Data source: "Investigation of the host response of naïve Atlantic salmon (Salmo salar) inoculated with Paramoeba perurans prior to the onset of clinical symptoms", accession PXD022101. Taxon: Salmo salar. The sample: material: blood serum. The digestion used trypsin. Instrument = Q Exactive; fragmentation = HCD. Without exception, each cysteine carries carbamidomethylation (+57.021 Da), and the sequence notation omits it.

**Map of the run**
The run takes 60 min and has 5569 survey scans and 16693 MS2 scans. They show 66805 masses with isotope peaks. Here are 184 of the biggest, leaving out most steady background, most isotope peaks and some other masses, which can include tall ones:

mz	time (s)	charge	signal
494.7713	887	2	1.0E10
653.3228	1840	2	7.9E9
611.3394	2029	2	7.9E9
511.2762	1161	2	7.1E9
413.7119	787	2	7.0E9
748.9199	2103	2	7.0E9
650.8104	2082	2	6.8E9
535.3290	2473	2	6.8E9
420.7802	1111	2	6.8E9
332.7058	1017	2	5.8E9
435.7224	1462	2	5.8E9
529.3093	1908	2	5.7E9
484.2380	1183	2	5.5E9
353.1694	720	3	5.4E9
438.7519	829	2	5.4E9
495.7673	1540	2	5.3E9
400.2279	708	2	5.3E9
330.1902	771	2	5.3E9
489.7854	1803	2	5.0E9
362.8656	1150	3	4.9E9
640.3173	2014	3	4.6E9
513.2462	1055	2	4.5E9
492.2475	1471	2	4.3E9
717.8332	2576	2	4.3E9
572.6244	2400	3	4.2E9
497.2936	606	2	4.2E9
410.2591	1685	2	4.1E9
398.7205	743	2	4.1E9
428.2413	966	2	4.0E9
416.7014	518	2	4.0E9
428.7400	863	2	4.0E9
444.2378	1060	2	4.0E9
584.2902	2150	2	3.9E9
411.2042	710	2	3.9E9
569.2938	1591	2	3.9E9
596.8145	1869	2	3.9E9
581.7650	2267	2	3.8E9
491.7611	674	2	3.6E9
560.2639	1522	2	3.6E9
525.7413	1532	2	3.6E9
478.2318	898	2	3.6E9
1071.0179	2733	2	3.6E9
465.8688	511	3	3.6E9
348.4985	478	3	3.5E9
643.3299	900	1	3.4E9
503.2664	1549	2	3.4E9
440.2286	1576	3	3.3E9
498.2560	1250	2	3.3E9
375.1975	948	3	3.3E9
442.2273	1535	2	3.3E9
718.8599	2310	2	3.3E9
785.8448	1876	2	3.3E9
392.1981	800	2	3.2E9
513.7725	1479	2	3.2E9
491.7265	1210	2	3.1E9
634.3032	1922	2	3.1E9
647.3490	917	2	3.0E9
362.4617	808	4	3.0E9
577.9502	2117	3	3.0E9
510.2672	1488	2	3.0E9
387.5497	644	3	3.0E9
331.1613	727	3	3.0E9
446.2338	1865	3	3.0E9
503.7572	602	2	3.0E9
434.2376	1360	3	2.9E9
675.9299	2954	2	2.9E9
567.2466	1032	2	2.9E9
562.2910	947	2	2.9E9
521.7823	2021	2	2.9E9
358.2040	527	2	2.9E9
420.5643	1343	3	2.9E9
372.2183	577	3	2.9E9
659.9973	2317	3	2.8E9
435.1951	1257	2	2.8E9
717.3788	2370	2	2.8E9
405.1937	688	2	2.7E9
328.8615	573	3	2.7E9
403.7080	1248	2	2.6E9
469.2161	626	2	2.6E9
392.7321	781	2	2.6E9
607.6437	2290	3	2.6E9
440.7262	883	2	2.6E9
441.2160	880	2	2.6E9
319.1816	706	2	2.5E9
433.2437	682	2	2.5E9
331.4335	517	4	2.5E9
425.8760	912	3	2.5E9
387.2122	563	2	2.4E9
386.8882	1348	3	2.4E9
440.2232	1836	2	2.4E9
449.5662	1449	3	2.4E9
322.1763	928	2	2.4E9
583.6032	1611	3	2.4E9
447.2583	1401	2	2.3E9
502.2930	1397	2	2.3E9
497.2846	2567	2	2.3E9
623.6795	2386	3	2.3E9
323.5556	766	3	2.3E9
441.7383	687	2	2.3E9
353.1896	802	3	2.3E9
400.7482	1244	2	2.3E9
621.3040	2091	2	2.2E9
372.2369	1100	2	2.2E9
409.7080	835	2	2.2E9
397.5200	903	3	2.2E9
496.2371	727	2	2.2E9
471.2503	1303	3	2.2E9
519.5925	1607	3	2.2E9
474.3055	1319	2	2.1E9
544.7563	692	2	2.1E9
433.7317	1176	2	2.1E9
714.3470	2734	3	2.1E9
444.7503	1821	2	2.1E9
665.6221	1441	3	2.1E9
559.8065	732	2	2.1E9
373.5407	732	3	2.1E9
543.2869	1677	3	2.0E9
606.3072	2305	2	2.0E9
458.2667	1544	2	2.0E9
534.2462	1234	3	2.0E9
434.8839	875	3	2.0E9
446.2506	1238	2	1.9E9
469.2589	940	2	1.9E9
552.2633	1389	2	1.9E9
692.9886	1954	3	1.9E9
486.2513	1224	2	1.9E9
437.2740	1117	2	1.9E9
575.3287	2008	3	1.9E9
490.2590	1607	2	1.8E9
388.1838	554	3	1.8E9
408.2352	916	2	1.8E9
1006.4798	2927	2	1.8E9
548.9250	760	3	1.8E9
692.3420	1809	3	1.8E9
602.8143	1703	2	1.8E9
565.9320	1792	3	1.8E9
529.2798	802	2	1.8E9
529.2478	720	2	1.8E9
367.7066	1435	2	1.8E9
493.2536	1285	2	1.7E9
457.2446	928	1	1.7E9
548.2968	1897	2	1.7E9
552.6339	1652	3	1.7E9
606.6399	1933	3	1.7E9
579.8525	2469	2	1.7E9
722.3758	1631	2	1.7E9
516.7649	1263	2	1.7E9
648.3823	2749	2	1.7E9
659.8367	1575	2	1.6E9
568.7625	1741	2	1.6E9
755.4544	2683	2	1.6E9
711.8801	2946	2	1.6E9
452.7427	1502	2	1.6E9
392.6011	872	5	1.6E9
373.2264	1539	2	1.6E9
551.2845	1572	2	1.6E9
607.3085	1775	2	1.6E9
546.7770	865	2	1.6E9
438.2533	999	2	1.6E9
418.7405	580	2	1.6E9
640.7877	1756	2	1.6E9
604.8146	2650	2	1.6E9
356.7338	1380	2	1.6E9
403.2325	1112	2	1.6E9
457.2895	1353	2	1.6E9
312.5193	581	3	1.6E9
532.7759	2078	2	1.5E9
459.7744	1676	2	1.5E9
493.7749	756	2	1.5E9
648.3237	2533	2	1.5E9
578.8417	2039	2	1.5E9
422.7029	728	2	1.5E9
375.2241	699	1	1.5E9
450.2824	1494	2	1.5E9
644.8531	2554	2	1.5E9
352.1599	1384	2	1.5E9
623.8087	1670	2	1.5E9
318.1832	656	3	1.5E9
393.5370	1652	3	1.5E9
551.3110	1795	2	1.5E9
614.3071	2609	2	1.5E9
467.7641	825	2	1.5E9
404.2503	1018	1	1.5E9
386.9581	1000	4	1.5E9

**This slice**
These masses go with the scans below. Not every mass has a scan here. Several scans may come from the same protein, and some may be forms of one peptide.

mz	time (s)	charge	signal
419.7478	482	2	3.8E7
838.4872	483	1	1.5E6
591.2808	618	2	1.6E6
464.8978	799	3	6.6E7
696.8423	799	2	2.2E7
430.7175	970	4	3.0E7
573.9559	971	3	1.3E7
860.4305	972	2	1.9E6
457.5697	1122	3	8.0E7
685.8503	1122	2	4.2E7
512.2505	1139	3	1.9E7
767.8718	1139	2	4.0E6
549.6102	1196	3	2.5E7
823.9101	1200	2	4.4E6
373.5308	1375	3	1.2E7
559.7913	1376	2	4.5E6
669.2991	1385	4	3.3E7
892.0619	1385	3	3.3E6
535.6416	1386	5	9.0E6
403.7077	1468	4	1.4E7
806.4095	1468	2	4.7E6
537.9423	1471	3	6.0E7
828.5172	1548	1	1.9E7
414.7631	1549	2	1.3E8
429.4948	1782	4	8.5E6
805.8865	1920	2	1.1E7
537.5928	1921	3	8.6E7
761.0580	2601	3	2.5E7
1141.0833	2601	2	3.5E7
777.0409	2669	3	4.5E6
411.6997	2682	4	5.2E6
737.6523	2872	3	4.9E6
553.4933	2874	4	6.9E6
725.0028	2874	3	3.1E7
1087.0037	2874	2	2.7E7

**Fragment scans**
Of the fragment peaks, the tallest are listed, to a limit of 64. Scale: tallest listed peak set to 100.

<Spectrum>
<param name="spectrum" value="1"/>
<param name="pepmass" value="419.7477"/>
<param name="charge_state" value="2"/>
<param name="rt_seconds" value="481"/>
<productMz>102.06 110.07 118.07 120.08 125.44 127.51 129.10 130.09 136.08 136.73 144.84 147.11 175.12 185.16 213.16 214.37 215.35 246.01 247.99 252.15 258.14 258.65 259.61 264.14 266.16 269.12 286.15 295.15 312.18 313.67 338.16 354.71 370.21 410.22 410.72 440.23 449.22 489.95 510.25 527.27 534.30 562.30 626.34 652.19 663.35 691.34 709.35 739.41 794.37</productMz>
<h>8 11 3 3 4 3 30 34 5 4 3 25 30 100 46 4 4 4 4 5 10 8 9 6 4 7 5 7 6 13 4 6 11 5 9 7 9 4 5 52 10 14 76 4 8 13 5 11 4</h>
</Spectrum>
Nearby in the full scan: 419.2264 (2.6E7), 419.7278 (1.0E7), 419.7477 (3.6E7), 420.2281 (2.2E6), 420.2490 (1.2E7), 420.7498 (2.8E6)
Assignments: y1 +R (175.12) | y2 +H (312.18) | y3 +Q (440.23) | y4 +S (527.27) | y4²⁺ (264.14) | y5 +V (626.34) | y5²⁺ (313.67) | y6 +L (739.41) | y6²⁺ (370.21) | b2 +VL (213.16) | y2-NH3 (295.15) | y4-NH3 (510.25) | a2 (185.16) | immonium H (110.07)
Putative IDs:
- VLVSQHR	almost certain
Source protein: Complement C4 (LOC106573398, A0ABM3EVL7)

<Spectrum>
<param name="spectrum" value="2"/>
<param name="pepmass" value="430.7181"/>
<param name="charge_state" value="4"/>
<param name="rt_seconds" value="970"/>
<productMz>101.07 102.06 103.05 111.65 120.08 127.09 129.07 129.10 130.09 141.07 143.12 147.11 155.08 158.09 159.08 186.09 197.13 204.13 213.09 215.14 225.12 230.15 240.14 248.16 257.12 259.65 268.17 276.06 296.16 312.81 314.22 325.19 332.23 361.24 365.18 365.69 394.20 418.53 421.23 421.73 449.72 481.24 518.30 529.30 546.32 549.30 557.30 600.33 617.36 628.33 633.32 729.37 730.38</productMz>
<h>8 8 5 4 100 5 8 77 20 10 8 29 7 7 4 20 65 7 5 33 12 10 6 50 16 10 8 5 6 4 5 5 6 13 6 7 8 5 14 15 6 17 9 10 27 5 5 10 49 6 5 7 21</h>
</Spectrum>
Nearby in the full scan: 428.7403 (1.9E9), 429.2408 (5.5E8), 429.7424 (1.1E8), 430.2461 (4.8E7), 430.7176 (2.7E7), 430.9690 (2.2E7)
Assignments: y1 +K (147.11) | y2 +G (204.13) | y3 +K (332.23) | y5 +GE (518.30) | y5²⁺ (259.65) | y6 +D (633.32) | y7 +P (730.38) | y7²⁺ (365.69) | y8²⁺ +G (394.20) | y1-H2O (129.10) | y1-NH3 (130.09) | y9-NH3²⁺ (449.72) | immonium Q (101.07) | immonium E (102.06) | immonium F (120.08)
Putative IDs:
- FGLKEETQGPDGEKGK	highly likely
Source protein: Complement C4 (LOC106573398, A0ABM3EVL7)

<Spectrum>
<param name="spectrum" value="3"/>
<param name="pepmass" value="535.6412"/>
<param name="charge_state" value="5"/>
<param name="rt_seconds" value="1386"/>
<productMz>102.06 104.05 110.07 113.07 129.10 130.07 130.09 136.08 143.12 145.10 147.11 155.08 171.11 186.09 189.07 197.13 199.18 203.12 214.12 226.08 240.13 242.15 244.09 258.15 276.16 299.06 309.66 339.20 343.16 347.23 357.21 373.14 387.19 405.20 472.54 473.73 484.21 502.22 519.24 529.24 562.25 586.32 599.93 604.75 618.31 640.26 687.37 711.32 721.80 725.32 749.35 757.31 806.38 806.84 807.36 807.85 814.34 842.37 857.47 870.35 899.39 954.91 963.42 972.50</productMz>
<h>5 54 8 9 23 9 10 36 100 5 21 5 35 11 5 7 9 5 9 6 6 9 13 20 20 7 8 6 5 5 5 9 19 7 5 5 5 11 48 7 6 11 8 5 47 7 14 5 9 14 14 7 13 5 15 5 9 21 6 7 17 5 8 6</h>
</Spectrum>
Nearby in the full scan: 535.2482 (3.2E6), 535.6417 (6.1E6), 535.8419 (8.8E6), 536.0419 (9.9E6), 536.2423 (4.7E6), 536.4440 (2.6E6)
Assignments: y1 +K (147.11) | y2 +E (276.16) | y3 +E (405.20) | y4 +N (519.24) | y5 +V (618.31) | y5²⁺ (309.66) | y6 +M (749.35) | y7 +G (806.38) | b2 +GL (171.11) | b3 +A (242.15) | b13²⁺ (725.32) | b14²⁺ +Y (806.84) | b15²⁺ +A (842.37) | b16²⁺ +N (899.39) | b16³⁺ (599.93) | b18²⁺ +AG (963.42) | y1-H2O (129.10) | y1-NH3 (130.09) | y2-H2O (258.15) | y3-H2O (387.19) | y4-NH3 (502.22) | b18-NH3²⁺ (954.91) | a2 (143.12) | internal AN (186.09) | internal GM (189.07) | internal VN (214.12) | internal NE-H2O (226.08) | internal NE (244.09) | internal VNE (343.16) | internal NEE (373.14) | immonium E (102.06) | immonium M (104.05) | immonium H (110.07) | immonium Y (136.08)
Putative IDs:
- GLATEGKDHCHGWYANAGMVNEEK	almost certain
Source protein: Complement C4 (LOC106573398, A0ABM3EVL7)
Likely also present: VDGITPDNLK (2+, m/z 536.29): y5 (586.32) | y6 (687.37) | y8 (857.47) | y9 (972.50)

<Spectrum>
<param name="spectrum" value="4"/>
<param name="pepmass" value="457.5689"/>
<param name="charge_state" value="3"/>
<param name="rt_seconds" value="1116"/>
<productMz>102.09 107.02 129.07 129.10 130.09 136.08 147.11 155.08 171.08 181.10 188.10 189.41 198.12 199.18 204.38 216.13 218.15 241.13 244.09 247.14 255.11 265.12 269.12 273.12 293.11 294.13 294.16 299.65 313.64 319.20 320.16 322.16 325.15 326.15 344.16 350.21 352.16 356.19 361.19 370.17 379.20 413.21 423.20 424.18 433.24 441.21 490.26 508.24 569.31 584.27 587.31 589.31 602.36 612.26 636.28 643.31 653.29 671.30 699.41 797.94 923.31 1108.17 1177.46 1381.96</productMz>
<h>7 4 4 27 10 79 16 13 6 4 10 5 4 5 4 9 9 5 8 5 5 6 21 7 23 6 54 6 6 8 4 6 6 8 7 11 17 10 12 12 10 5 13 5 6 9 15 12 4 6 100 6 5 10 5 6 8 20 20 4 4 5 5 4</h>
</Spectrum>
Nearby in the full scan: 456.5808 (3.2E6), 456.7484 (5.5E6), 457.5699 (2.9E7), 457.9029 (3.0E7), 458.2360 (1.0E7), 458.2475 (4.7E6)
Assignments: y1 +K (147.11) | y2 +A (218.15) | y3 +T (319.20) | y4 +N (433.24) | y5 +G (490.26) | y6 +P (587.31) | y6²⁺ (294.16) | b2 +SK (216.13) | b3 +Y (379.20) | b4 +E (508.24) | b5 +Y (671.30) | y1-H2O (129.10) | y1-NH3 (130.09) | y6-H2O (569.31) | b2-H2O (198.12) | b3-H2O (361.19) | b3-H2O²⁺ (181.10) | b5-H2O (653.29) | a5 (643.31) | internal PG (155.08) | internal GNT-H2O (255.11) | internal YE-CO (265.12) | internal PGN (269.12) | internal GNT (273.12) | internal YE (293.11) | internal PGNT (370.17) | internal PGNTA (441.21) | internal KYEY (584.27) | immonium Y (136.08)
Putative IDs:
- SKYEYLPGNTAK	almost certain
Source protein: Complement C4 (LOC106573398, A0ABM3EVL7)

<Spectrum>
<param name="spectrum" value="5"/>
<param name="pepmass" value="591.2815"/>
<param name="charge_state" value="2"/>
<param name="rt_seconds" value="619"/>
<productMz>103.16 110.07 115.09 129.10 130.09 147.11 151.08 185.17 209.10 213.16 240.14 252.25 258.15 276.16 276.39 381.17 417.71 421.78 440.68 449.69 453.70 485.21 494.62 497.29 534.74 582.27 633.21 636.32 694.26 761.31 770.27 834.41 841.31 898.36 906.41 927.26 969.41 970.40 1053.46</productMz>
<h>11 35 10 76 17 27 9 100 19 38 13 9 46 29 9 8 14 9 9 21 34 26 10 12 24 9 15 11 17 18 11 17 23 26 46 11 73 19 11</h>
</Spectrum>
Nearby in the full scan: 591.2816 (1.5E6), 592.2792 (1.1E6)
Assignments: y1 +K (147.11) | y2 +E (276.16) | y6 (761.31) | y7²⁺ +H (449.69) | y8 +A (969.41) | y8²⁺ (485.21) | y9²⁺ +V (534.74) | b2 +IV (213.16) | b8 (906.41) | y1-H2O (129.10) | y1-NH3 (130.09) | y2-H2O (258.15) | y7-H2O²⁺ (440.68) | a2 (185.17) | internal AH (209.10) | immonium H (110.07)
Putative IDs:
- IVAHYQGDEK plus a sodium ion in place of a proton (+21.982 Da), site not determined	highly likely
Source protein: Complement C4 (LOC106573398, A0ABM3EVL7)

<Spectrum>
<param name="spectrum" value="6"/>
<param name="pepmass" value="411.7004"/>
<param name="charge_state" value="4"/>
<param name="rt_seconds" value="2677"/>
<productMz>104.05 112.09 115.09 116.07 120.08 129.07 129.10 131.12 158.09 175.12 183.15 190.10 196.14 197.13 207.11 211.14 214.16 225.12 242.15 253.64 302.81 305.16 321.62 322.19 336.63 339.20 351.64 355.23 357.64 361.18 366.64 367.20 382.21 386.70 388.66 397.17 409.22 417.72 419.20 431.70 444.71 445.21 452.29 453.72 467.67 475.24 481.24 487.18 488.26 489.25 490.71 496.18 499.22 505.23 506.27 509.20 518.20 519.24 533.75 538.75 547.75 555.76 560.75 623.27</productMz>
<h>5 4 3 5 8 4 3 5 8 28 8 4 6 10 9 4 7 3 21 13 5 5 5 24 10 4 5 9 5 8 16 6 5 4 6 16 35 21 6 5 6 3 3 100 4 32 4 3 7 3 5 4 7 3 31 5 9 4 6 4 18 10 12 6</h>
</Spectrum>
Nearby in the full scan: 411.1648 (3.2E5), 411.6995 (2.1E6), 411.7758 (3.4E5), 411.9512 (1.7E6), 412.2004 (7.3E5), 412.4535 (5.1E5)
Assignments: y1 +R (175.12) | y2 +F (322.19) | y3 +S (409.22) | y4 +P (506.27) | y4²⁺ (253.64) | b2 +IQ (242.15) | b3 +L (355.23) | b4 +P (452.29) | y1-NH3 (158.09) | y2-NH3 (305.16) | y4-H2O (488.26) | y4-NH3 (489.25) | b2-NH3 (225.12) | a2 (214.16) | internal QLP (339.20) | immonium M (104.05) | immonium R-NH3 (112.09) | immonium F (120.08)
Putative IDs:
- IQLPITSDMTPSFR with a calcium ion in place of two protons (+37.947 Da); the site is not settled	highly likely
Source protein: Complement C4 (LOC106573398, A0ABM3EVL7)

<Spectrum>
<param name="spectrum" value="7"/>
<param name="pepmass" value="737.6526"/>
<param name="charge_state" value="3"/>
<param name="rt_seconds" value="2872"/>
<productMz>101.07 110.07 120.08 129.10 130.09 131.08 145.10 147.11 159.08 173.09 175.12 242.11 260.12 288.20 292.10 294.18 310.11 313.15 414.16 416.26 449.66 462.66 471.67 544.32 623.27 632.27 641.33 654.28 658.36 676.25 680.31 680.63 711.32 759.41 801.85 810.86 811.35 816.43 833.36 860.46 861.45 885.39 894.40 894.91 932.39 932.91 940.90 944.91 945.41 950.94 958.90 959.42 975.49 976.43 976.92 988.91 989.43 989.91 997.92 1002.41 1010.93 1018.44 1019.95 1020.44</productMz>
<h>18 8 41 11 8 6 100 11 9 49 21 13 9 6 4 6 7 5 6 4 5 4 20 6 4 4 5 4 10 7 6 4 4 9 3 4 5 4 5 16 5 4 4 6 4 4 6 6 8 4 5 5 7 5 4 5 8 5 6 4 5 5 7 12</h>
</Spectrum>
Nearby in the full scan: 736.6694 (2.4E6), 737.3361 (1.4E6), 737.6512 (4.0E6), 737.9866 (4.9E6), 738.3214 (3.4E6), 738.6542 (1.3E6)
Assignments: y1 +R (175.12) | y2 +I (288.20) | y3 +Q (416.26) | y4 +Q (544.32) | y5 +N (658.36) | y6 +T (759.41) | y7 +T (860.46) | y8 +D (975.49) | y15²⁺ (940.90) | y16²⁺ +A (976.43) | y17²⁺ +S (1019.95) | b2 +TA (173.09) | b3 +S (260.12) | y5-NH3 (641.33) | y15-NH3²⁺ (932.39) | y17-H2O²⁺ (1010.93) | b3-H2O (242.11) | b4-H2O (313.15) | a2 (145.10) | internal AS-CO (131.08) | internal AS (159.08) | immonium Q (101.07) | immonium F (120.08)
Putative IDs:
- TASATDIEDFFDTTNQQIR, carrying a calcium ion in place of two protons (+37.947 Da) at an undetermined site	highly likely
Source protein: Complement C4 (LOC106573398, A0ABM3EVL7)

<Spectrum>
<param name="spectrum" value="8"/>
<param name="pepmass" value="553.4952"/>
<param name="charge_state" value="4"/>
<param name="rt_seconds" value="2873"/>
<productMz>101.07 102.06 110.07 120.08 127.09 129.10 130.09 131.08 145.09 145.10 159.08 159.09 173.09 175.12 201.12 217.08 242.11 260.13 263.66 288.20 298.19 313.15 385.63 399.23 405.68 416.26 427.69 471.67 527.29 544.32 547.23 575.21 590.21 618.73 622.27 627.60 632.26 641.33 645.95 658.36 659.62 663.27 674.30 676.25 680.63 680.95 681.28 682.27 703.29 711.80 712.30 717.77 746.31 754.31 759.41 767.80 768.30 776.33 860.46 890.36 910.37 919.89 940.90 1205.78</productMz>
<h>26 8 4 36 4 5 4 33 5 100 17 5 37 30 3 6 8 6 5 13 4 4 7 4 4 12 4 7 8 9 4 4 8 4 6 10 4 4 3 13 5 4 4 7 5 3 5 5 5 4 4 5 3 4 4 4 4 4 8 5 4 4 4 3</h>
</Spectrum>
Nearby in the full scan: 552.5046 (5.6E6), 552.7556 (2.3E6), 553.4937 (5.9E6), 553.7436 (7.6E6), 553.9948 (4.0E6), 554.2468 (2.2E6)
Same neutral mass as scan 7, in a different charge state and at about the same time. A modification may sit on another residue here, which would move the fragments between the two sites. The peaks in common include that scan's y1, y2, y3, y4, y5, y6, y7 and y15²⁺.
Assignments: y1 +R (175.12) | y2 +I (288.20) | y3 +Q (416.26) | y4 +Q (544.32) | y5 +N (658.36) | y6 +T (759.41) | y7 +T (860.46) | y11²⁺ (711.80) | y12²⁺ +E (776.33) | y15²⁺ +TDI (940.90) | b2 +TA (173.09) | b3 +S (260.13) | b6 +ATD (547.23) | y3-NH3 (399.23) | y4-NH3 (527.29) | y5-NH3 (641.33) | y11-NH3²⁺ (703.29) | y12-NH3²⁺ (767.80) | b3-H2O (242.11) | b4-H2O (313.15) | a2 (145.10) | internal AS-CO (131.08) | internal AS (159.08) | internal TD (217.08) | immonium Q (101.07) | immonium E (102.06) | immonium F (120.08) | y12-NH3²⁺ isotope (768.30)
Putative IDs:
- TASATDIEDFFDTTNQQIR, carrying a potassium ion in place of a proton (+37.956 Da) at an undetermined site	highly likely
Source protein: Complement C4 (LOC106573398, A0ABM3EVL7)

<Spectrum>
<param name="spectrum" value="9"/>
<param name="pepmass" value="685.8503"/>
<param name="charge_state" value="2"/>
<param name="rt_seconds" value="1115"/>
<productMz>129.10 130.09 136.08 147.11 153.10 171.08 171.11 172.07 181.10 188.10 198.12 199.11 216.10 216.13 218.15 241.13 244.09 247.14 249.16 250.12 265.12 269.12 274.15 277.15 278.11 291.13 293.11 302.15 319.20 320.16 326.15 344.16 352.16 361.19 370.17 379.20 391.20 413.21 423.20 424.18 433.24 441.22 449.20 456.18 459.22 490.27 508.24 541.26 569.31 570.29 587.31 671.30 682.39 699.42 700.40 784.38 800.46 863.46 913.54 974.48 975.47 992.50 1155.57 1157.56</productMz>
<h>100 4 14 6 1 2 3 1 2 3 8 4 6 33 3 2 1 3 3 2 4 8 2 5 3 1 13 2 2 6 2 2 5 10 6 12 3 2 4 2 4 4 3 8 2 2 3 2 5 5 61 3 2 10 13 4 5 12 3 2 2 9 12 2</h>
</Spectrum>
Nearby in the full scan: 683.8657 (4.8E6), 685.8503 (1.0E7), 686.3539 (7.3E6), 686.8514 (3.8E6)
The same neutral mass as scan 4, in a different charge state and at about the same time. The peaks in common include scan 4's b4, b5, y1, y2, y3, y4, y5 and y6.
Assignments: y1 +K (147.11) | y2 +A (218.15) | y3 +T (319.20) | y4 +N (433.24) | y5 +G (490.27) | y6 +P (587.31) | y7 +L (700.40) | y8 +Y (863.46) | y9 +E (992.50) | y10 +Y (1155.57) | b2 +SK (216.13) | b3 +Y (379.20) | b4 +E (508.24) | b5 +Y (671.30) | b6 +L (784.38) | y1-H2O (129.10) | y1-NH3 (130.09) | y6-H2O (569.31) | y6-NH3 (570.29) | y7-H2O (682.39) | y9-H2O (974.48) | y9-NH3 (975.47) | b2-H2O (198.12) | b2-NH3 (199.11) | b3-H2O (361.19) | internal GN (172.07) | internal YL-CO (249.16) | internal YE-CO (265.12) | internal PGN (269.12) | internal YL (277.15) | internal YE (293.11) | internal PGNT (370.17) | internal YEY (456.18) | immonium Y (136.08)
Putative IDs:
- SKYEYLPGNTAK	almost certain
Source protein: Complement C4 (LOC106573398, A0ABM3EVL7)

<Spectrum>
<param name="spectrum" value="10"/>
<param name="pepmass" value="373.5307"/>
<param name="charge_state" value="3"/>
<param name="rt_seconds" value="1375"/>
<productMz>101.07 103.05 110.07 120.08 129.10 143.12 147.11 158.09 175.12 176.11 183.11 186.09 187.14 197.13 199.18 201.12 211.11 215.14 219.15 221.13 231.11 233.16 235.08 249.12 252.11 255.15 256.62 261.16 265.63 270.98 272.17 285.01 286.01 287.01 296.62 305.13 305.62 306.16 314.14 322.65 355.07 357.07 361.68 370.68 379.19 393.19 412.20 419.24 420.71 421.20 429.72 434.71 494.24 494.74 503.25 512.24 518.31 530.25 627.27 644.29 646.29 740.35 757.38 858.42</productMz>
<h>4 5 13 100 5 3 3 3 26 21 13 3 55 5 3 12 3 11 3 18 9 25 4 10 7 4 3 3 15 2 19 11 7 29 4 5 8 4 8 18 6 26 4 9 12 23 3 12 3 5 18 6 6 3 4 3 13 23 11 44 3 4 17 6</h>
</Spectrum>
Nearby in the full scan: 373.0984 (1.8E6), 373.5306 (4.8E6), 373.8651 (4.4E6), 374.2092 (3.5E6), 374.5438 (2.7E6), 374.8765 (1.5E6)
Assignments: y1 +R (175.12) | y2 +M (306.16) | y3 +S (393.19) | y4 +H (530.25) | y4²⁺ (265.63) | y5 +N (644.29) | y5²⁺ (322.65) | y6 +L (757.38) | y6²⁺ (379.19) | y7 +T (858.42) | y7²⁺ (429.72) | y8²⁺ +F (503.25) | b2 +IF (261.16) | y1-NH3 (158.09) | y4-H2O (512.24) | y4-H2O²⁺ (256.62) | y5-NH3 (627.27) | y5-NH3²⁺ (314.14) | y6-NH3 (740.35) | y6-NH3²⁺ (370.68) | y7-H2O²⁺ (420.71) | y7-NH3²⁺ (421.20) | y8-H2O²⁺ (494.24) | y8-NH3²⁺ (494.74) | a2 (233.16) | internal TL-CO (187.14) | internal TL-H2O (197.13) | internal TL (215.14) | internal FT-CO (221.13) | internal FT-H2O (231.11) | internal FT (249.12) | internal NH (252.11) | immonium H (110.07) | immonium F (120.08)
Putative IDs:
- IFTLNHSMR	almost certain
Source protein: Complement C4 (LOC106573398, A0ABM3EVL7)

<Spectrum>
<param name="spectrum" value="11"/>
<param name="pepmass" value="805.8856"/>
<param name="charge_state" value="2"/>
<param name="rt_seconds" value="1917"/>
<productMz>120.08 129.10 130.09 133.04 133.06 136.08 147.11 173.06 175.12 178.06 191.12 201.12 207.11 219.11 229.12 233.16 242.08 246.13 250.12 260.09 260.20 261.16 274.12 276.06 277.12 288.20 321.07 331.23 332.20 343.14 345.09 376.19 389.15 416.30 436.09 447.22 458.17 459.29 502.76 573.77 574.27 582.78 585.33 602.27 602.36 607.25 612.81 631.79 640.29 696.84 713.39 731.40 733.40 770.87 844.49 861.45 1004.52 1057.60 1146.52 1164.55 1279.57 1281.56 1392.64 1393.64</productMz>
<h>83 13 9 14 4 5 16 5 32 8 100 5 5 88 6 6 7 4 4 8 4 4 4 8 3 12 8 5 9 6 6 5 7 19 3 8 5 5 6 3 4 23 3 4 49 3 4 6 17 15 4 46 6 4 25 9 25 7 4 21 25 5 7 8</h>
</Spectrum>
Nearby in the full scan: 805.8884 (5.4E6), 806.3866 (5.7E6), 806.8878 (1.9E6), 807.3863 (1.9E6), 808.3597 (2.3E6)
Assignments: y1 +R (175.12) | y2 +L (288.20) | y3 +K (416.30) | y5 +GE (602.36) | y6 +E (731.40) | y7 +I (844.49) | y8 +C (1004.52) | y8²⁺ (502.76) | y9 +C (1164.55) | y9²⁺ (582.78) | y10 +D (1279.57) | y10²⁺ (640.29) | y11²⁺ +L (696.84) | b2 +AF (219.11) | b3 +L (332.20) | b4 +D (447.22) | b5 +C (607.25) | y5-NH3 (585.33) | y6-H2O (713.39) | y9-H2O²⁺ (573.77) | y9-NH3²⁺ (574.27) | a2 (191.12) | internal LD-CO (201.12) | internal LD (229.12) | internal FL-CO (233.16) | internal CI-CO (246.13) | internal FL (261.16) | internal CI (274.12) | internal DC (276.06) | internal CC (321.07) | internal FLD (376.19) | internal DCC (436.09) | immonium F (120.08) | immonium C(cam) (133.04)
Putative IDs:
- AFLDCCIEGEKLR	almost certain
Source protein: Complement C4 (LOC106573398, A0ABM3EVL7)

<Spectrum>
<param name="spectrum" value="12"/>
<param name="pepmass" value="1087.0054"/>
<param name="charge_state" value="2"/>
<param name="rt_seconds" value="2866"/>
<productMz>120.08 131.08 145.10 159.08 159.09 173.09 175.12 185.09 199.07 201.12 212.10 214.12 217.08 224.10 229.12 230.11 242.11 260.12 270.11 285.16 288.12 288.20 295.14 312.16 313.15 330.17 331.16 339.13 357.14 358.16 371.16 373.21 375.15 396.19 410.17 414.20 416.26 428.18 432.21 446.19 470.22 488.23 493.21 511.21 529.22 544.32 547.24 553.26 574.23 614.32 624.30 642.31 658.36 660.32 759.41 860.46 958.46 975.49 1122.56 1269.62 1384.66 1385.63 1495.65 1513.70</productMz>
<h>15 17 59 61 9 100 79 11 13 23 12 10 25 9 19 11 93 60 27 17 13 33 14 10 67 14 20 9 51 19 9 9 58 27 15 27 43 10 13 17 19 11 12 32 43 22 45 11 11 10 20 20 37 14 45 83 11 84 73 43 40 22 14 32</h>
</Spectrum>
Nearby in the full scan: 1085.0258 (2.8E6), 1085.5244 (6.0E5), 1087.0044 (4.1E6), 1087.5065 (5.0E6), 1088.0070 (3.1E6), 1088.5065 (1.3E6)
Against scan 7, this peptide measures about 37.94 Da lighter. Shared peaks include that scan's y1, y2, y3, y4, y5, y6, y7 and y8.
Assignments: y1 +R (175.12) | y2 +I (288.20) | y3 +Q (416.26) | y4 +Q (544.32) | y5 +N (658.36) | y6 +T (759.41) | y7 +T (860.46) | y8 +D (975.49) | y9 +F (1122.56) | y10 +F (1269.62) | y11 +D (1384.66) | y12 +E (1513.70) | b2 +TA (173.09) | b3 +S (260.12) | b4 +A (331.16) | b5 +T (432.21) | b6 +D (547.24) | b7 +I (660.32) | y8-NH3 (958.46) | b3-H2O (242.11) | b4-H2O (313.15) | b5-H2O (414.20) | b6-H2O (529.22) | b7-H2O (642.31) | a2 (145.10) | internal AS-CO (131.08) | internal AS (159.08) | internal TD-H2O (199.07) | internal DI-CO (201.12) | internal ASA-H2O (212.10) | internal TD (217.08) | internal DI (229.12) | internal ASA (230.11) | internal ATD-H2O (270.11) | internal ATD (288.12) | internal TDI-H2O (312.16) | internal TDI (330.17) | internal SATD (375.15) | internal DFF (410.17) | immonium F (120.08)
Putative IDs:
- TASATDIEDFFDTTNQQIR	almost certain
Source protein: Complement C4 (LOC106573398, A0ABM3EVL7)

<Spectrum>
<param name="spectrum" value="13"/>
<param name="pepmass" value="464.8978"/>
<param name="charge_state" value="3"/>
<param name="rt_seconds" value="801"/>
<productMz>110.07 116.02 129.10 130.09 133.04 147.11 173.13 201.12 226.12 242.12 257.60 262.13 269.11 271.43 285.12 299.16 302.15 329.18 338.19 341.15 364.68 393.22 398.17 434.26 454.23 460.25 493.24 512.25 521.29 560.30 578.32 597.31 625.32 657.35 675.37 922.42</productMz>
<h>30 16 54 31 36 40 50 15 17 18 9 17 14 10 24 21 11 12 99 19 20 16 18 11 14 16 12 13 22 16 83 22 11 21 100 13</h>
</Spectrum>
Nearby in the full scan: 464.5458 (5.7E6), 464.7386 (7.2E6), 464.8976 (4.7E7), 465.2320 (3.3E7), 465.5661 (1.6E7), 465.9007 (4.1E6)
Assignments: y1 +K (147.11) | y4 +SSI (434.26) | y5 +S (521.29) | y6 +G (578.32) | y7 +P (675.37) | y7²⁺ (338.19) | y9 +CS (922.42) | y1-H2O (129.10) | y1-NH3 (130.09) | y6-H2O (560.30) | y7-H2O (657.35) | y7-H2O²⁺ (329.18) | b3-NH3 (341.15) | b4-NH3 (454.23) | internal SI-CO (173.13) | internal SI (201.12) | internal SPG (242.12) | immonium C(cam) (133.04)
Putative IDs:
- NDKLCSPGSSSIK	almost certain
Source protein: Complement C4 (LOC106573398, A0ABM3EVL7)

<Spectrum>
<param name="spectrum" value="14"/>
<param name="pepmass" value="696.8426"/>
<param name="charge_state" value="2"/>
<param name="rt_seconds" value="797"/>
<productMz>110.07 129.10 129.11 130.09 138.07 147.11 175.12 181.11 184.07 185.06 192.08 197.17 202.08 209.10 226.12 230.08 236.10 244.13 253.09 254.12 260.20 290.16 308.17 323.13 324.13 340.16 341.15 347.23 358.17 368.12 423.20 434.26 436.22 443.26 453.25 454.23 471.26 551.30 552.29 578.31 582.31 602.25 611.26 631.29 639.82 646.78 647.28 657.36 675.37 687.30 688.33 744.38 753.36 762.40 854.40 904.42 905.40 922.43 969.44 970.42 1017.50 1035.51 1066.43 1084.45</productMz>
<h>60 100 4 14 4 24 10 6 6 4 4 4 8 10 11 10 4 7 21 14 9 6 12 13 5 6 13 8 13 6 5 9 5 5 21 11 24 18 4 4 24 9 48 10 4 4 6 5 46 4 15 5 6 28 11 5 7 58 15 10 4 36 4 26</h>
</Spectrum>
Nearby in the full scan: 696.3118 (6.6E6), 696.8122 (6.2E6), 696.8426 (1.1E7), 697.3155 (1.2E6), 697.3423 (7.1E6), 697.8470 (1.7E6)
The same neutral mass as scan 13, in a different charge state and at about the same time. The peaks in common include that scan's y1, y4, y6, y7 and y9.
Assignments: y1 +K (147.11) | y2 +I (260.20) | y3 +S (347.23) | y4 +S (434.26) | y6 +GS (578.31) | y7 +P (675.37) | y8 +S (762.40) | y9 +C (922.43) | y10 +L (1035.51) | y11²⁺ +K (582.31) | y12²⁺ +D (639.82) | b2 +ND (230.08) | b3 +K (358.17) | b4 +L (471.26) | b5 +C (631.29) | y1-H2O (129.10) | y1-NH3 (130.09) | y7-H2O (657.36) | y8-H2O (744.38) | y9-H2O (904.42) | y9-NH3 (905.40) | y10-H2O (1017.50) | b3-H2O (340.16) | b3-NH3 (341.15) | b4-H2O (453.25) | b4-NH3 (454.23) | a2 (202.08) | a4 (443.26) | prec-NH3²⁺ (688.33) | internal DK (244.13)
Putative IDs:
- NDKLCSPGSSSIK	almost certain
Source protein: Complement C4 (LOC106573398, A0ABM3EVL7)

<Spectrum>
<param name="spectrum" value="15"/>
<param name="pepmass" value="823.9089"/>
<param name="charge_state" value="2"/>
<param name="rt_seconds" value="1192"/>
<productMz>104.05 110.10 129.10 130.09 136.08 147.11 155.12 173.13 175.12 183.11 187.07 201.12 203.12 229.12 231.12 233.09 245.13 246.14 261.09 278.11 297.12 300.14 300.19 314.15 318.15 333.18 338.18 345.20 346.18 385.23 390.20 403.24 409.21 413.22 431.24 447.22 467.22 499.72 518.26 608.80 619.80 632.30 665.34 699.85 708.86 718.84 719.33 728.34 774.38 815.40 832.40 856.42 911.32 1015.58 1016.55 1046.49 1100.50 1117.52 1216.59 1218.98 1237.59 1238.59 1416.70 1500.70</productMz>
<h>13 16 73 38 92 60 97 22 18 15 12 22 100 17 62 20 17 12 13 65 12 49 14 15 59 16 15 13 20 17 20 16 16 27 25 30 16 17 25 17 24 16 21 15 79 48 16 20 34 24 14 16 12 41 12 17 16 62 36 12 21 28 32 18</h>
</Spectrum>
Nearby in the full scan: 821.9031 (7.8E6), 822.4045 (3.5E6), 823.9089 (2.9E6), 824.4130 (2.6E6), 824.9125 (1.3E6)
Assignments: y1 +K (147.11) | y3 +GE (333.18) | y4 +G (390.20) | y5 +G (447.22) | y6 +A (518.26) | y7 +N (632.30) | y10 +ERE (1046.49) | y11 +A (1117.52) | y12 +V (1216.59) | y12²⁺ (608.80) | y13²⁺ +L (665.34) | y14 +S (1416.70) | y14²⁺ (708.86) | y15²⁺ +M (774.38) | b2 +VM (231.12) | b3 +S (318.15) | b4 +L (431.24) | b15 (1500.70) | y1-H2O (129.10) | y1-NH3 (130.09) | y11-NH3 (1100.50) | y14-H2O²⁺ (699.85) | b3-H2O (300.14) | b4-H2O (413.22) | a2 (203.12) | a4 (403.24) | prec-NH3²⁺ (815.40) | internal SL-CO (173.13) | internal SL-H2O (183.11) | internal GE (187.07) | internal SL (201.12) | internal SLV (300.19) | immonium M (104.05)
Putative IDs:
- VMSLVAERENAGGGEK	almost certain
Source protein: Complement C4 (LOC106573398, A0ABM3EVL7)

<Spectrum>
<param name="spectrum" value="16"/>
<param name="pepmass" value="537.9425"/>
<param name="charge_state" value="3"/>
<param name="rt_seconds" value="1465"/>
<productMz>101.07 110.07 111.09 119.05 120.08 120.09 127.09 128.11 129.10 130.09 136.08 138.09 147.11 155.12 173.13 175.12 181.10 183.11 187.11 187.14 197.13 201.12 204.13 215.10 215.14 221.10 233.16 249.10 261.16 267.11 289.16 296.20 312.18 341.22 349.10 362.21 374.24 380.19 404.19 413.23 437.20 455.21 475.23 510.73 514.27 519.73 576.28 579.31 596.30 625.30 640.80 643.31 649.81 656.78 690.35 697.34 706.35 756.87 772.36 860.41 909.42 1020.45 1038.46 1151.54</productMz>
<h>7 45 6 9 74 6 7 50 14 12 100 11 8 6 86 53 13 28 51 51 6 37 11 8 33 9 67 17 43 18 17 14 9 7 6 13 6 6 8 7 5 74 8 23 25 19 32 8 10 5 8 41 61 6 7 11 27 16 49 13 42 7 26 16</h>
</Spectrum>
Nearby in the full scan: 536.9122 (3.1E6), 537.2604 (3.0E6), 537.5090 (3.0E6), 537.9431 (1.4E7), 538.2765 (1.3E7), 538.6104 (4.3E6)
Assignments: y1 +R (175.12) | y2 +H (312.18) | y3 +T (413.23) | y4 +T (514.27) | y5 +E (643.31) | y6 +E (772.36) | y7 +H (909.42) | y7²⁺ (455.21) | y8 +E (1038.46) | y8²⁺ (519.73) | y9 +L (1151.54) | y9²⁺ (576.28) | y10²⁺ +F (649.81) | y11²⁺ +L (706.35) | y12²⁺ +T (756.87) | b2 +VT (201.12) | y5-H2O (625.30) | y8-H2O (1020.45) | y8-H2O²⁺ (510.73) | y10-H2O²⁺ (640.80) | y11-H2O²⁺ (697.34) | b2-H2O (183.11) | b3-H2O (296.20) | a2 (173.13) | internal TL-CO (187.14) | internal TL-H2O (197.13) | internal TL (215.14) | internal LF-CO (233.16) | internal EH-H2O (249.10) | internal LF (261.16) | internal EH (267.11) | internal TLF (362.21) | internal LFL (374.24) | immonium H (110.07) | immonium F (120.08)
Putative IDs:
- VTLFLEHEETTHR	almost certain
Source protein: Complement C4 (LOC106573398, A0ABM3EVL7)

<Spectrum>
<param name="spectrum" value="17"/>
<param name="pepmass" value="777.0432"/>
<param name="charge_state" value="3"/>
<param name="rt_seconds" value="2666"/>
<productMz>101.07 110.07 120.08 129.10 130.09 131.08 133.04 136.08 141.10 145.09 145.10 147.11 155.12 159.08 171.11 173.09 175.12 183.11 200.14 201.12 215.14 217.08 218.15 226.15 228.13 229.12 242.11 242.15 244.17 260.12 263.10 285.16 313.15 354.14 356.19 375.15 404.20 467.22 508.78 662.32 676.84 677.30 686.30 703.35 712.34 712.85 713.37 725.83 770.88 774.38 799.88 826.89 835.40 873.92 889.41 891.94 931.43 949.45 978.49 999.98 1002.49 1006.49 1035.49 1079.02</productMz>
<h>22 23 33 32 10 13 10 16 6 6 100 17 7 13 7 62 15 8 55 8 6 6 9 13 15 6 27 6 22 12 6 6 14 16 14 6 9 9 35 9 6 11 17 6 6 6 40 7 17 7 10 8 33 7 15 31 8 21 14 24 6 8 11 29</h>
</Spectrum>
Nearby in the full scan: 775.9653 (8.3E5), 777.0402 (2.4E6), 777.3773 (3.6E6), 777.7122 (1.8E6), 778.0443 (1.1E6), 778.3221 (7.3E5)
Compared with scan 12, this peptide measures about 156.11 Da heavier. The peaks in common include scan 12's b2, b3 and y1.
Assignments: y1 +R (175.12) | y8²⁺ (508.78) | y11²⁺ +FFD (713.37) | y12²⁺ +D (770.88) | y13²⁺ +E (835.40) | y14²⁺ +I (891.94) | y15²⁺ +D (949.45) | y16²⁺ +T (999.98) | y17²⁺ +A (1035.49) | y18²⁺ +S (1079.02) | b2 +TA (173.09) | b3 +S (260.12) | y13-NH3²⁺ (826.89) | b3-H2O (242.11) | b4-H2O (313.15) | a2 (145.10) | internal AS-CO (131.08) | internal AS (159.08) | internal DI-CO (201.12) | internal TD (217.08) | internal DI (229.12) | internal QI (242.15) | internal DF (263.10) | internal SATD (375.15) | immonium Q (101.07) | immonium F (120.08)
Putative IDs:
- TASATDIEDFFDTTNQQIRR	almost certain
Source protein: Complement C4 (LOC106573398, A0ABM3EVL7)

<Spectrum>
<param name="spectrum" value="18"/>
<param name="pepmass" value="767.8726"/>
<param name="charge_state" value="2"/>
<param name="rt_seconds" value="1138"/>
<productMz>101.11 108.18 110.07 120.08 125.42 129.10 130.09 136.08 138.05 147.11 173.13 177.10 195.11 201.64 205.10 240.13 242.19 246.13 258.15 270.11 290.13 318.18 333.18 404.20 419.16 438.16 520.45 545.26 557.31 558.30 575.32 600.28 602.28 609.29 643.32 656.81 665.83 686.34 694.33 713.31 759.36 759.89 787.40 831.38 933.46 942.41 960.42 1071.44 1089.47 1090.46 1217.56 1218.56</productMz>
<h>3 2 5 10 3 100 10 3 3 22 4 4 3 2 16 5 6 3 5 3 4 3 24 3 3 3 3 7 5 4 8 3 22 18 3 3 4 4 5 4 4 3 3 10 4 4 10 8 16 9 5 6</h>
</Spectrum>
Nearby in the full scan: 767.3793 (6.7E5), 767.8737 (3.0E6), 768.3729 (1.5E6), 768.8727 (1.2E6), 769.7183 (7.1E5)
Compared with scan 2, the neutral mass is about 185.11 Da lighter. Recurring here: scan 2's y1. Moved by the same mass: scan 2's y5 to 333.18 (y3 here), y7 to 545.26 (y5 here).
Assignments: y1 +K (147.11) | y3 +GE (333.18) | y5 +PD (545.26) | y6 +G (602.28) | y8 +TQ (831.38) | y9 +E (960.42) | y10 +E (1089.47) | y11 +K (1217.56) | y11²⁺ (609.29) | y12²⁺ +L (665.83) | y13²⁺ +G (694.33) | b2 +FG (205.10) | b3 +L (318.18) | b5 +KE (575.32) | b8 +ETQ (933.46) | y1-H2O (129.10) | y1-NH3 (130.09) | y2-H2O (258.15) | y7-NH3 (713.31) | y9-H2O (942.41) | y10-H2O (1071.44) | y11-H2O²⁺ (600.28) | y12-H2O²⁺ (656.81) | b5-H2O (557.31) | b6-H2O (686.34) | b7-H2O (787.40) | a2 (177.10) | prec-NH3²⁺ (759.36) | internal LK (242.19) | internal GPD (270.11) | immonium K (101.11) | immonium F (120.08) | y11 isotope (1218.56)
Putative IDs:
- FGLKEETQGPDGEK	almost certain
Source protein: Complement C4 (LOC106573398, A0ABM3EVL7)

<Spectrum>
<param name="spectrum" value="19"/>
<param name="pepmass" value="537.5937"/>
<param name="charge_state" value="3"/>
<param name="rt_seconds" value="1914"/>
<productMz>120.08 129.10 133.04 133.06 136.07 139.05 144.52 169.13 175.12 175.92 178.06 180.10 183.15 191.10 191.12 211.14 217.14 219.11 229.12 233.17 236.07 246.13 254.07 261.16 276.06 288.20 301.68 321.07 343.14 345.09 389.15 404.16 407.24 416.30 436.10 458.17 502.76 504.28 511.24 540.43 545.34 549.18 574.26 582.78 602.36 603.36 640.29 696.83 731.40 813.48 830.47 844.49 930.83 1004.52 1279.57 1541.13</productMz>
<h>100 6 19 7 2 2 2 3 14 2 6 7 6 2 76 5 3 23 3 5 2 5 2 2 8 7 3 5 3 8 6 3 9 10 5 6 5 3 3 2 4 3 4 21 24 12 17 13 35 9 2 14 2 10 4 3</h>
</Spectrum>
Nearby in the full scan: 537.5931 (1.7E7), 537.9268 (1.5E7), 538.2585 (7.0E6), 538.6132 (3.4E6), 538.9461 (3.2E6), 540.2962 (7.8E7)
The same neutral mass as scan 11, in a different charge state and at about the same time. Shared peaks include that scan's y6, y7, y8, y8²⁺, y9²⁺, y10, y10²⁺ and y11²⁺.
Assignments: y1 +R (175.12) | y2 +L (288.20) | y3 +K (416.30) | y4 +E (545.34) | y5 +G (602.36) | y5²⁺ (301.68) | y6 +E (731.40) | y7 +I (844.49) | y8 +C (1004.52) | y8²⁺ (502.76) | y9²⁺ +C (582.78) | y10 +D (1279.57) | y10²⁺ (640.29) | y11²⁺ +L (696.83) | b2 +AF (219.11) | y9-NH3²⁺ (574.26) | a2 (191.12) | internal LD (229.12) | internal FL-CO (233.17) | internal FL (261.16) | internal DC (276.06) | internal CC (321.07) | internal LDC (389.15) | internal DCC (436.10) | internal LDCC (549.18) | immonium F (120.08) | immonium C(cam) (133.04)
Putative IDs:
- AFLDCCIEGEKLR	almost certain
Source protein: Complement C4 (LOC106573398, A0ABM3EVL7)

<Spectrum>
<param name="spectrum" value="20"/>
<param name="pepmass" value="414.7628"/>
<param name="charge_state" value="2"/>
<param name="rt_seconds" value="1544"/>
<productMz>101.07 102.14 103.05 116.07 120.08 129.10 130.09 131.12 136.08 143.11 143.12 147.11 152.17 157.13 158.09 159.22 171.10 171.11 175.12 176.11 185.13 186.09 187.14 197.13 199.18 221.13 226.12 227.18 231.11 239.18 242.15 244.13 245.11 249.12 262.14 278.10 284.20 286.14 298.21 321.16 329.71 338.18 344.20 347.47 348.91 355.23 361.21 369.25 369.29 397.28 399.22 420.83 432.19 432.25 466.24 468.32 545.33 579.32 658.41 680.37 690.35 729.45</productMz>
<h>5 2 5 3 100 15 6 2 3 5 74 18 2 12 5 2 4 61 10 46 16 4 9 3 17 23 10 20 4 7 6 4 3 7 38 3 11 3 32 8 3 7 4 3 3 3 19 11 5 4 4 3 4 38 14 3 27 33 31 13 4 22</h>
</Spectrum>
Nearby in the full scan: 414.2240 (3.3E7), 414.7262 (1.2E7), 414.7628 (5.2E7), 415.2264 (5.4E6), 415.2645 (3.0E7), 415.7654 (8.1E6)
Assignments: y1 +K (147.11) | y2 +D (262.14) | y3 +V (361.21) | y4 +A (432.25) | y5 +L (545.33) | y6 +L (658.41) | y6²⁺ (329.71) | y7 +A (729.45) | b2 +VA (171.11) | b3 +L (284.20) | b4 +L (397.28) | b5 +A (468.32) | y1-H2O (129.10) | y1-NH3 (130.09) | y2-H2O (244.13) | y2-NH3 (245.11) | a2 (143.12) | a4 (369.29) | internal AL-CO (157.13) | internal AL (185.13) | internal LL-CO (199.18) | internal LL (227.18) | internal AVD (286.14) | internal ALL (298.21) | internal ALLA (369.25) | internal LAVD (399.22)
Putative IDs:
- VALLAVDK	almost certain
Source protein: Complement C4 (LOC106573398, A0ABM3EVL7)

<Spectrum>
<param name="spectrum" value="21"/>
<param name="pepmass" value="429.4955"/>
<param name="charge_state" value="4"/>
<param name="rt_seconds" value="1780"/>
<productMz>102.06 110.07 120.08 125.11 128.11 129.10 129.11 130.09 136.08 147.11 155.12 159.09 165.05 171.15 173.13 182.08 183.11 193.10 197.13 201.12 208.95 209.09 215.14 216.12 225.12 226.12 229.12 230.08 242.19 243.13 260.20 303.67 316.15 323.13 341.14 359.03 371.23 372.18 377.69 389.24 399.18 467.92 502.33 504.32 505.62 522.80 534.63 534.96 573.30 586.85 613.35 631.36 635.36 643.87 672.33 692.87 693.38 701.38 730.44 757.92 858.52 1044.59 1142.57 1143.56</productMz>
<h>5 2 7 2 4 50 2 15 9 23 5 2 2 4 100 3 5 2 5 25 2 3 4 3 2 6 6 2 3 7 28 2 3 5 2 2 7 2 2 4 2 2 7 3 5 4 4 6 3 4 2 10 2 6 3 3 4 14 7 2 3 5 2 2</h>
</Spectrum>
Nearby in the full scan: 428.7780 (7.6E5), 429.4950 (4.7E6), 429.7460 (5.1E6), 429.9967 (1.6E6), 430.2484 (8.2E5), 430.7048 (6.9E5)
Assignments: y1 +K (147.11) | y2 +L (260.20) | y3 +E (389.24) | y4 +I (502.33) | y5 +E (631.36) | y6 +V (730.44) | y7 +K (858.52) | y9 +GE (1044.59) | y9²⁺ (522.80) | y10²⁺ +K (586.85) | y11²⁺ +N (643.87) | y12²⁺ +D (701.38) | y12³⁺ (467.92) | y13²⁺ +L (757.92) | y13³⁺ (505.62) | y14³⁺ +S (534.63) | b2 +LS (201.12) | y1-H2O (129.10) | y1-NH3 (130.09) | y2-H2O (242.19) | y3-H2O (371.23) | y5-H2O (613.35) | y11-NH3²⁺ (635.36) | y12-NH3²⁺ (692.87) | b2-H2O (183.11) | a2 (173.13) | internal EI-CO (215.14) | internal EI-H2O (225.12) | internal LD (229.12) | internal DN (230.08) | internal EI (243.13) | internal SLD (316.15) | internal EIE (372.18) | immonium E (102.06) | y12-NH3²⁺ isotope (693.38)
Putative IDs:
- LSLDNKGEKVEIELK	almost certain
Source protein: Complement C4 (LOC106573398, A0ABM3EVL7)

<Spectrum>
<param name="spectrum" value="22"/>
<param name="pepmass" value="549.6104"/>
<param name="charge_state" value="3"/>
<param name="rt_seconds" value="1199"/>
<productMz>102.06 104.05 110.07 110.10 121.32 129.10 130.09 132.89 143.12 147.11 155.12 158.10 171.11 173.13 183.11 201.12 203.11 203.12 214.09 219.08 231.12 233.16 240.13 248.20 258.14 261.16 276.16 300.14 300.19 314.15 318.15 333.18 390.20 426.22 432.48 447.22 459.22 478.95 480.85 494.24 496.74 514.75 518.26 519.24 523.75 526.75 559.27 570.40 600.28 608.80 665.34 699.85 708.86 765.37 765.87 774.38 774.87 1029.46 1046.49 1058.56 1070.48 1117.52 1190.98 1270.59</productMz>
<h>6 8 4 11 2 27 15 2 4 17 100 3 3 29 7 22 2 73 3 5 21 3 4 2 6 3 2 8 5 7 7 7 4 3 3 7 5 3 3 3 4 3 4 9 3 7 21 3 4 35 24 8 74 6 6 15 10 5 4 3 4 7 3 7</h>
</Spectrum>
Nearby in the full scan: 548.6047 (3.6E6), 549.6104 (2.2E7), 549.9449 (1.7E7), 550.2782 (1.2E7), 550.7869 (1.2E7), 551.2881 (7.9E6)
The same neutral mass as scan 15, in a different charge state and at about the same time. Recurring here: that scan's y5, y6, y10, y11, y12²⁺, y13²⁺, y14²⁺ and y15²⁺.
Assignments: y1 +K (147.11) | y2 +E (276.16) | y3 +G (333.18) | y4 +G (390.20) | y5 +G (447.22) | y6 +A (518.26) | y9²⁺ +REN (459.22) | y10 +E (1046.49) | y10²⁺ (523.75) | y11 +A (1117.52) | y11²⁺ (559.27) | y12²⁺ +V (608.80) | y13²⁺ +L (665.34) | y14²⁺ +S (708.86) | y15²⁺ +M (774.38) | b2 +VM (231.12) | b3 +S (318.15) | y1-H2O (129.10) | y1-NH3 (130.09) | y2-H2O (258.14) | y10-NH3 (1029.46) | y12-NH3²⁺ (600.28) | y14-H2O²⁺ (699.85) | y15-H2O²⁺ (765.37) | y15-NH3²⁺ (765.87) | b3-H2O (300.14) | a2 (203.12) | internal VA-CO (143.12) | internal VA (171.11) | internal SL-CO (173.13) | internal SL-H2O (183.11) | internal SL (201.12) | internal MS (219.08) | internal SLV (300.19) | immonium E (102.06) | immonium M (104.05)
Putative IDs:
- VMSLVAERENAGGGEK	almost certain
Source protein: Complement C4 (LOC106573398, A0ABM3EVL7)

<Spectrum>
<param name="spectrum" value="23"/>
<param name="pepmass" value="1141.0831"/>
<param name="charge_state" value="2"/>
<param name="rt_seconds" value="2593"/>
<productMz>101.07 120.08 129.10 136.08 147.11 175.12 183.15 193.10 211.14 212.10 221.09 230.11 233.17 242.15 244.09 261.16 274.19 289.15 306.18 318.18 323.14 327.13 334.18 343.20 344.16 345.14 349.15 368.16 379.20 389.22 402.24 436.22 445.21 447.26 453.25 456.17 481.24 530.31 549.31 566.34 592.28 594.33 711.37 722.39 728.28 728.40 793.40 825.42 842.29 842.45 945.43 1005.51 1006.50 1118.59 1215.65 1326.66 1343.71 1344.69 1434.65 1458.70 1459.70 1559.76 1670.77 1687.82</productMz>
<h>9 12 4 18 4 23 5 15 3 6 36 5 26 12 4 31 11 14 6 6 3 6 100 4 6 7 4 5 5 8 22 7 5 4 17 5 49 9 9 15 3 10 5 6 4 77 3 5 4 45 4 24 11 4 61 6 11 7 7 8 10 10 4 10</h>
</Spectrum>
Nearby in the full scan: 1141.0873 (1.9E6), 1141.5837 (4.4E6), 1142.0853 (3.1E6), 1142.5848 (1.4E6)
Assignments: y1 +R (175.12) | y2 +V (274.19) | y3 +Q (402.24) | y4 +Q (530.31) | y6 +PT (728.40) | y7 +N (842.45) | y8 +Y (1005.51) | y9 +I (1118.59) | y10 +P (1215.65) | y11 +Q (1343.71) | b2 +GY (221.09) | b3 +I (334.18) | b4 +F (481.24) | b5 +I (594.33) | b6 +Q (722.39) | y6-NH3 (711.37) | y7-NH3 (825.42) | a2 (193.10) | a3 (306.18) | a4 (453.25) | a5 (566.34) | internal PI-CO (183.15) | internal PI (211.14) | internal NP (212.10) | internal QT (230.11) | internal IF-CO (233.17) | internal IQ (242.15) | internal DQ (244.09) | internal IF (261.16) | internal QTD-H2O (327.13) | internal IQT (343.20) | internal QTD (345.14) | internal FIQ (389.22) | immonium Q (101.07) | immonium F (120.08) | immonium Y (136.08)
Putative IDs:
- GYIFIQTDQPIYNPTQQVR	almost certain
Source protein: Complement C4 (LOC106573398, A0ABM3EVL7)

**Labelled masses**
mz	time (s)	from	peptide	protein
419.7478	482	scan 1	VLVSQHR	Complement C4 (A0ABM3EVL7)
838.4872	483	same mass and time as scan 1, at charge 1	VLVSQHR	Complement C4 (A0ABM3EVL7)
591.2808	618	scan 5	IVAHYQGDEK plus a sodium ion in place of a proton (+21.982 Da), site not determined	Complement C4 (A0ABM3EVL7)
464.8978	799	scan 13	NDKLCSPGSSSIK	Complement C4 (A0ABM3EVL7)
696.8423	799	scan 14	NDKLCSPGSSSIK	Complement C4 (A0ABM3EVL7)
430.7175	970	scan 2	FGLKEETQGPDGEKGK	Complement C4 (A0ABM3EVL7)
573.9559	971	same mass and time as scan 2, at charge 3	FGLKEETQGPDGEKGK	Complement C4 (A0ABM3EVL7)
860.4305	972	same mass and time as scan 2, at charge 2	FGLKEETQGPDGEKGK	Complement C4 (A0ABM3EVL7)
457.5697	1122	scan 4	SKYEYLPGNTAK	Complement C4 (A0ABM3EVL7)
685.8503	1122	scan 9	SKYEYLPGNTAK	Complement C4 (A0ABM3EVL7)
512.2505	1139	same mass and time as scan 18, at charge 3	FGLKEETQGPDGEK	Complement C4 (A0ABM3EVL7)
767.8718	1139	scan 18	FGLKEETQGPDGEK	Complement C4 (A0ABM3EVL7)
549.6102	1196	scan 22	VMSLVAERENAGGGEK	Complement C4 (A0ABM3EVL7)
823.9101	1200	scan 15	VMSLVAERENAGGGEK	Complement C4 (A0ABM3EVL7)
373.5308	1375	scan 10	IFTLNHSMR	Complement C4 (A0ABM3EVL7)
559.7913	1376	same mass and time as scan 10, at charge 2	IFTLNHSMR	Complement C4 (A0ABM3EVL7)
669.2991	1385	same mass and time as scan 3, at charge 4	GLATEGKDHCHGWYANAGMVNEEK	Complement C4 (A0ABM3EVL7)
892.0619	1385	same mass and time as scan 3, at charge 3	GLATEGKDHCHGWYANAGMVNEEK	Complement C4 (A0ABM3EVL7)
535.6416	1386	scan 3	GLATEGKDHCHGWYANAGMVNEEK	Complement C4 (A0ABM3EVL7)
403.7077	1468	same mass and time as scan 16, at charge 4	VTLFLEHEETTHR	Complement C4 (A0ABM3EVL7)
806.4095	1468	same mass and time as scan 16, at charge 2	VTLFLEHEETTHR	Complement C4 (A0ABM3EVL7)
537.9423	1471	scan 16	VTLFLEHEETTHR	Complement C4 (A0ABM3EVL7)
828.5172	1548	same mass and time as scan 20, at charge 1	VALLAVDK	Complement C4 (A0ABM3EVL7)
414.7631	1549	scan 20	VALLAVDK	Complement C4 (A0ABM3EVL7)
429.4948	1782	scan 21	LSLDNKGEKVEIELK	Complement C4 (A0ABM3EVL7)
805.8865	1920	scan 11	AFLDCCIEGEKLR	Complement C4 (A0ABM3EVL7)
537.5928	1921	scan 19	AFLDCCIEGEKLR	Complement C4 (A0ABM3EVL7)
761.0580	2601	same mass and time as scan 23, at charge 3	GYIFIQTDQPIYNPTQQVR	Complement C4 (A0ABM3EVL7)
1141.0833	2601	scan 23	GYIFIQTDQPIYNPTQQVR	Complement C4 (A0ABM3EVL7)
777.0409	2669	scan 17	TASATDIEDFFDTTNQQIRR	Complement C4 (A0ABM3EVL7)
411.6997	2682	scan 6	IQLPITSDMTPSFR, carrying a calcium ion in place of two protons (+37.947 Da) at an undetermined site	Complement C4 (A0ABM3EVL7)
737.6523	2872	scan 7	TASATDIEDFFDTTNQQIR + a calcium ion in place of two protons (+37.947 Da) (site open)	Complement C4 (A0ABM3EVL7)
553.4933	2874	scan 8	TASATDIEDFFDTTNQQIR and a potassium ion in place of a proton (+37.956 Da), position not fixed by the fragments	Complement C4 (A0ABM3EVL7)
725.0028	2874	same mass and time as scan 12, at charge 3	TASATDIEDFFDTTNQQIR	Complement C4 (A0ABM3EVL7)
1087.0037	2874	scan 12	TASATDIEDFFDTTNQQIR	Complement C4 (A0ABM3EVL7)

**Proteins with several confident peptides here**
- Scans 1, 2, 3, 4, 5, 6, 7, 8, 9, 10, 11, 12, 13, 14, 15, 16, 17, 18, 19, 20, 21, 22 and 23: 17 peptides of Complement C4 (LOC106573398, A0ABM3EVL7). These scans cover residues 53-65, 118-143, 146-154, 202-211, 268-283, 512-525, 558-569, 581-588, 715-727, 742-761, 857-869, 1074-1089, 1216-1239 and 1330-1344 of its 1724 residues.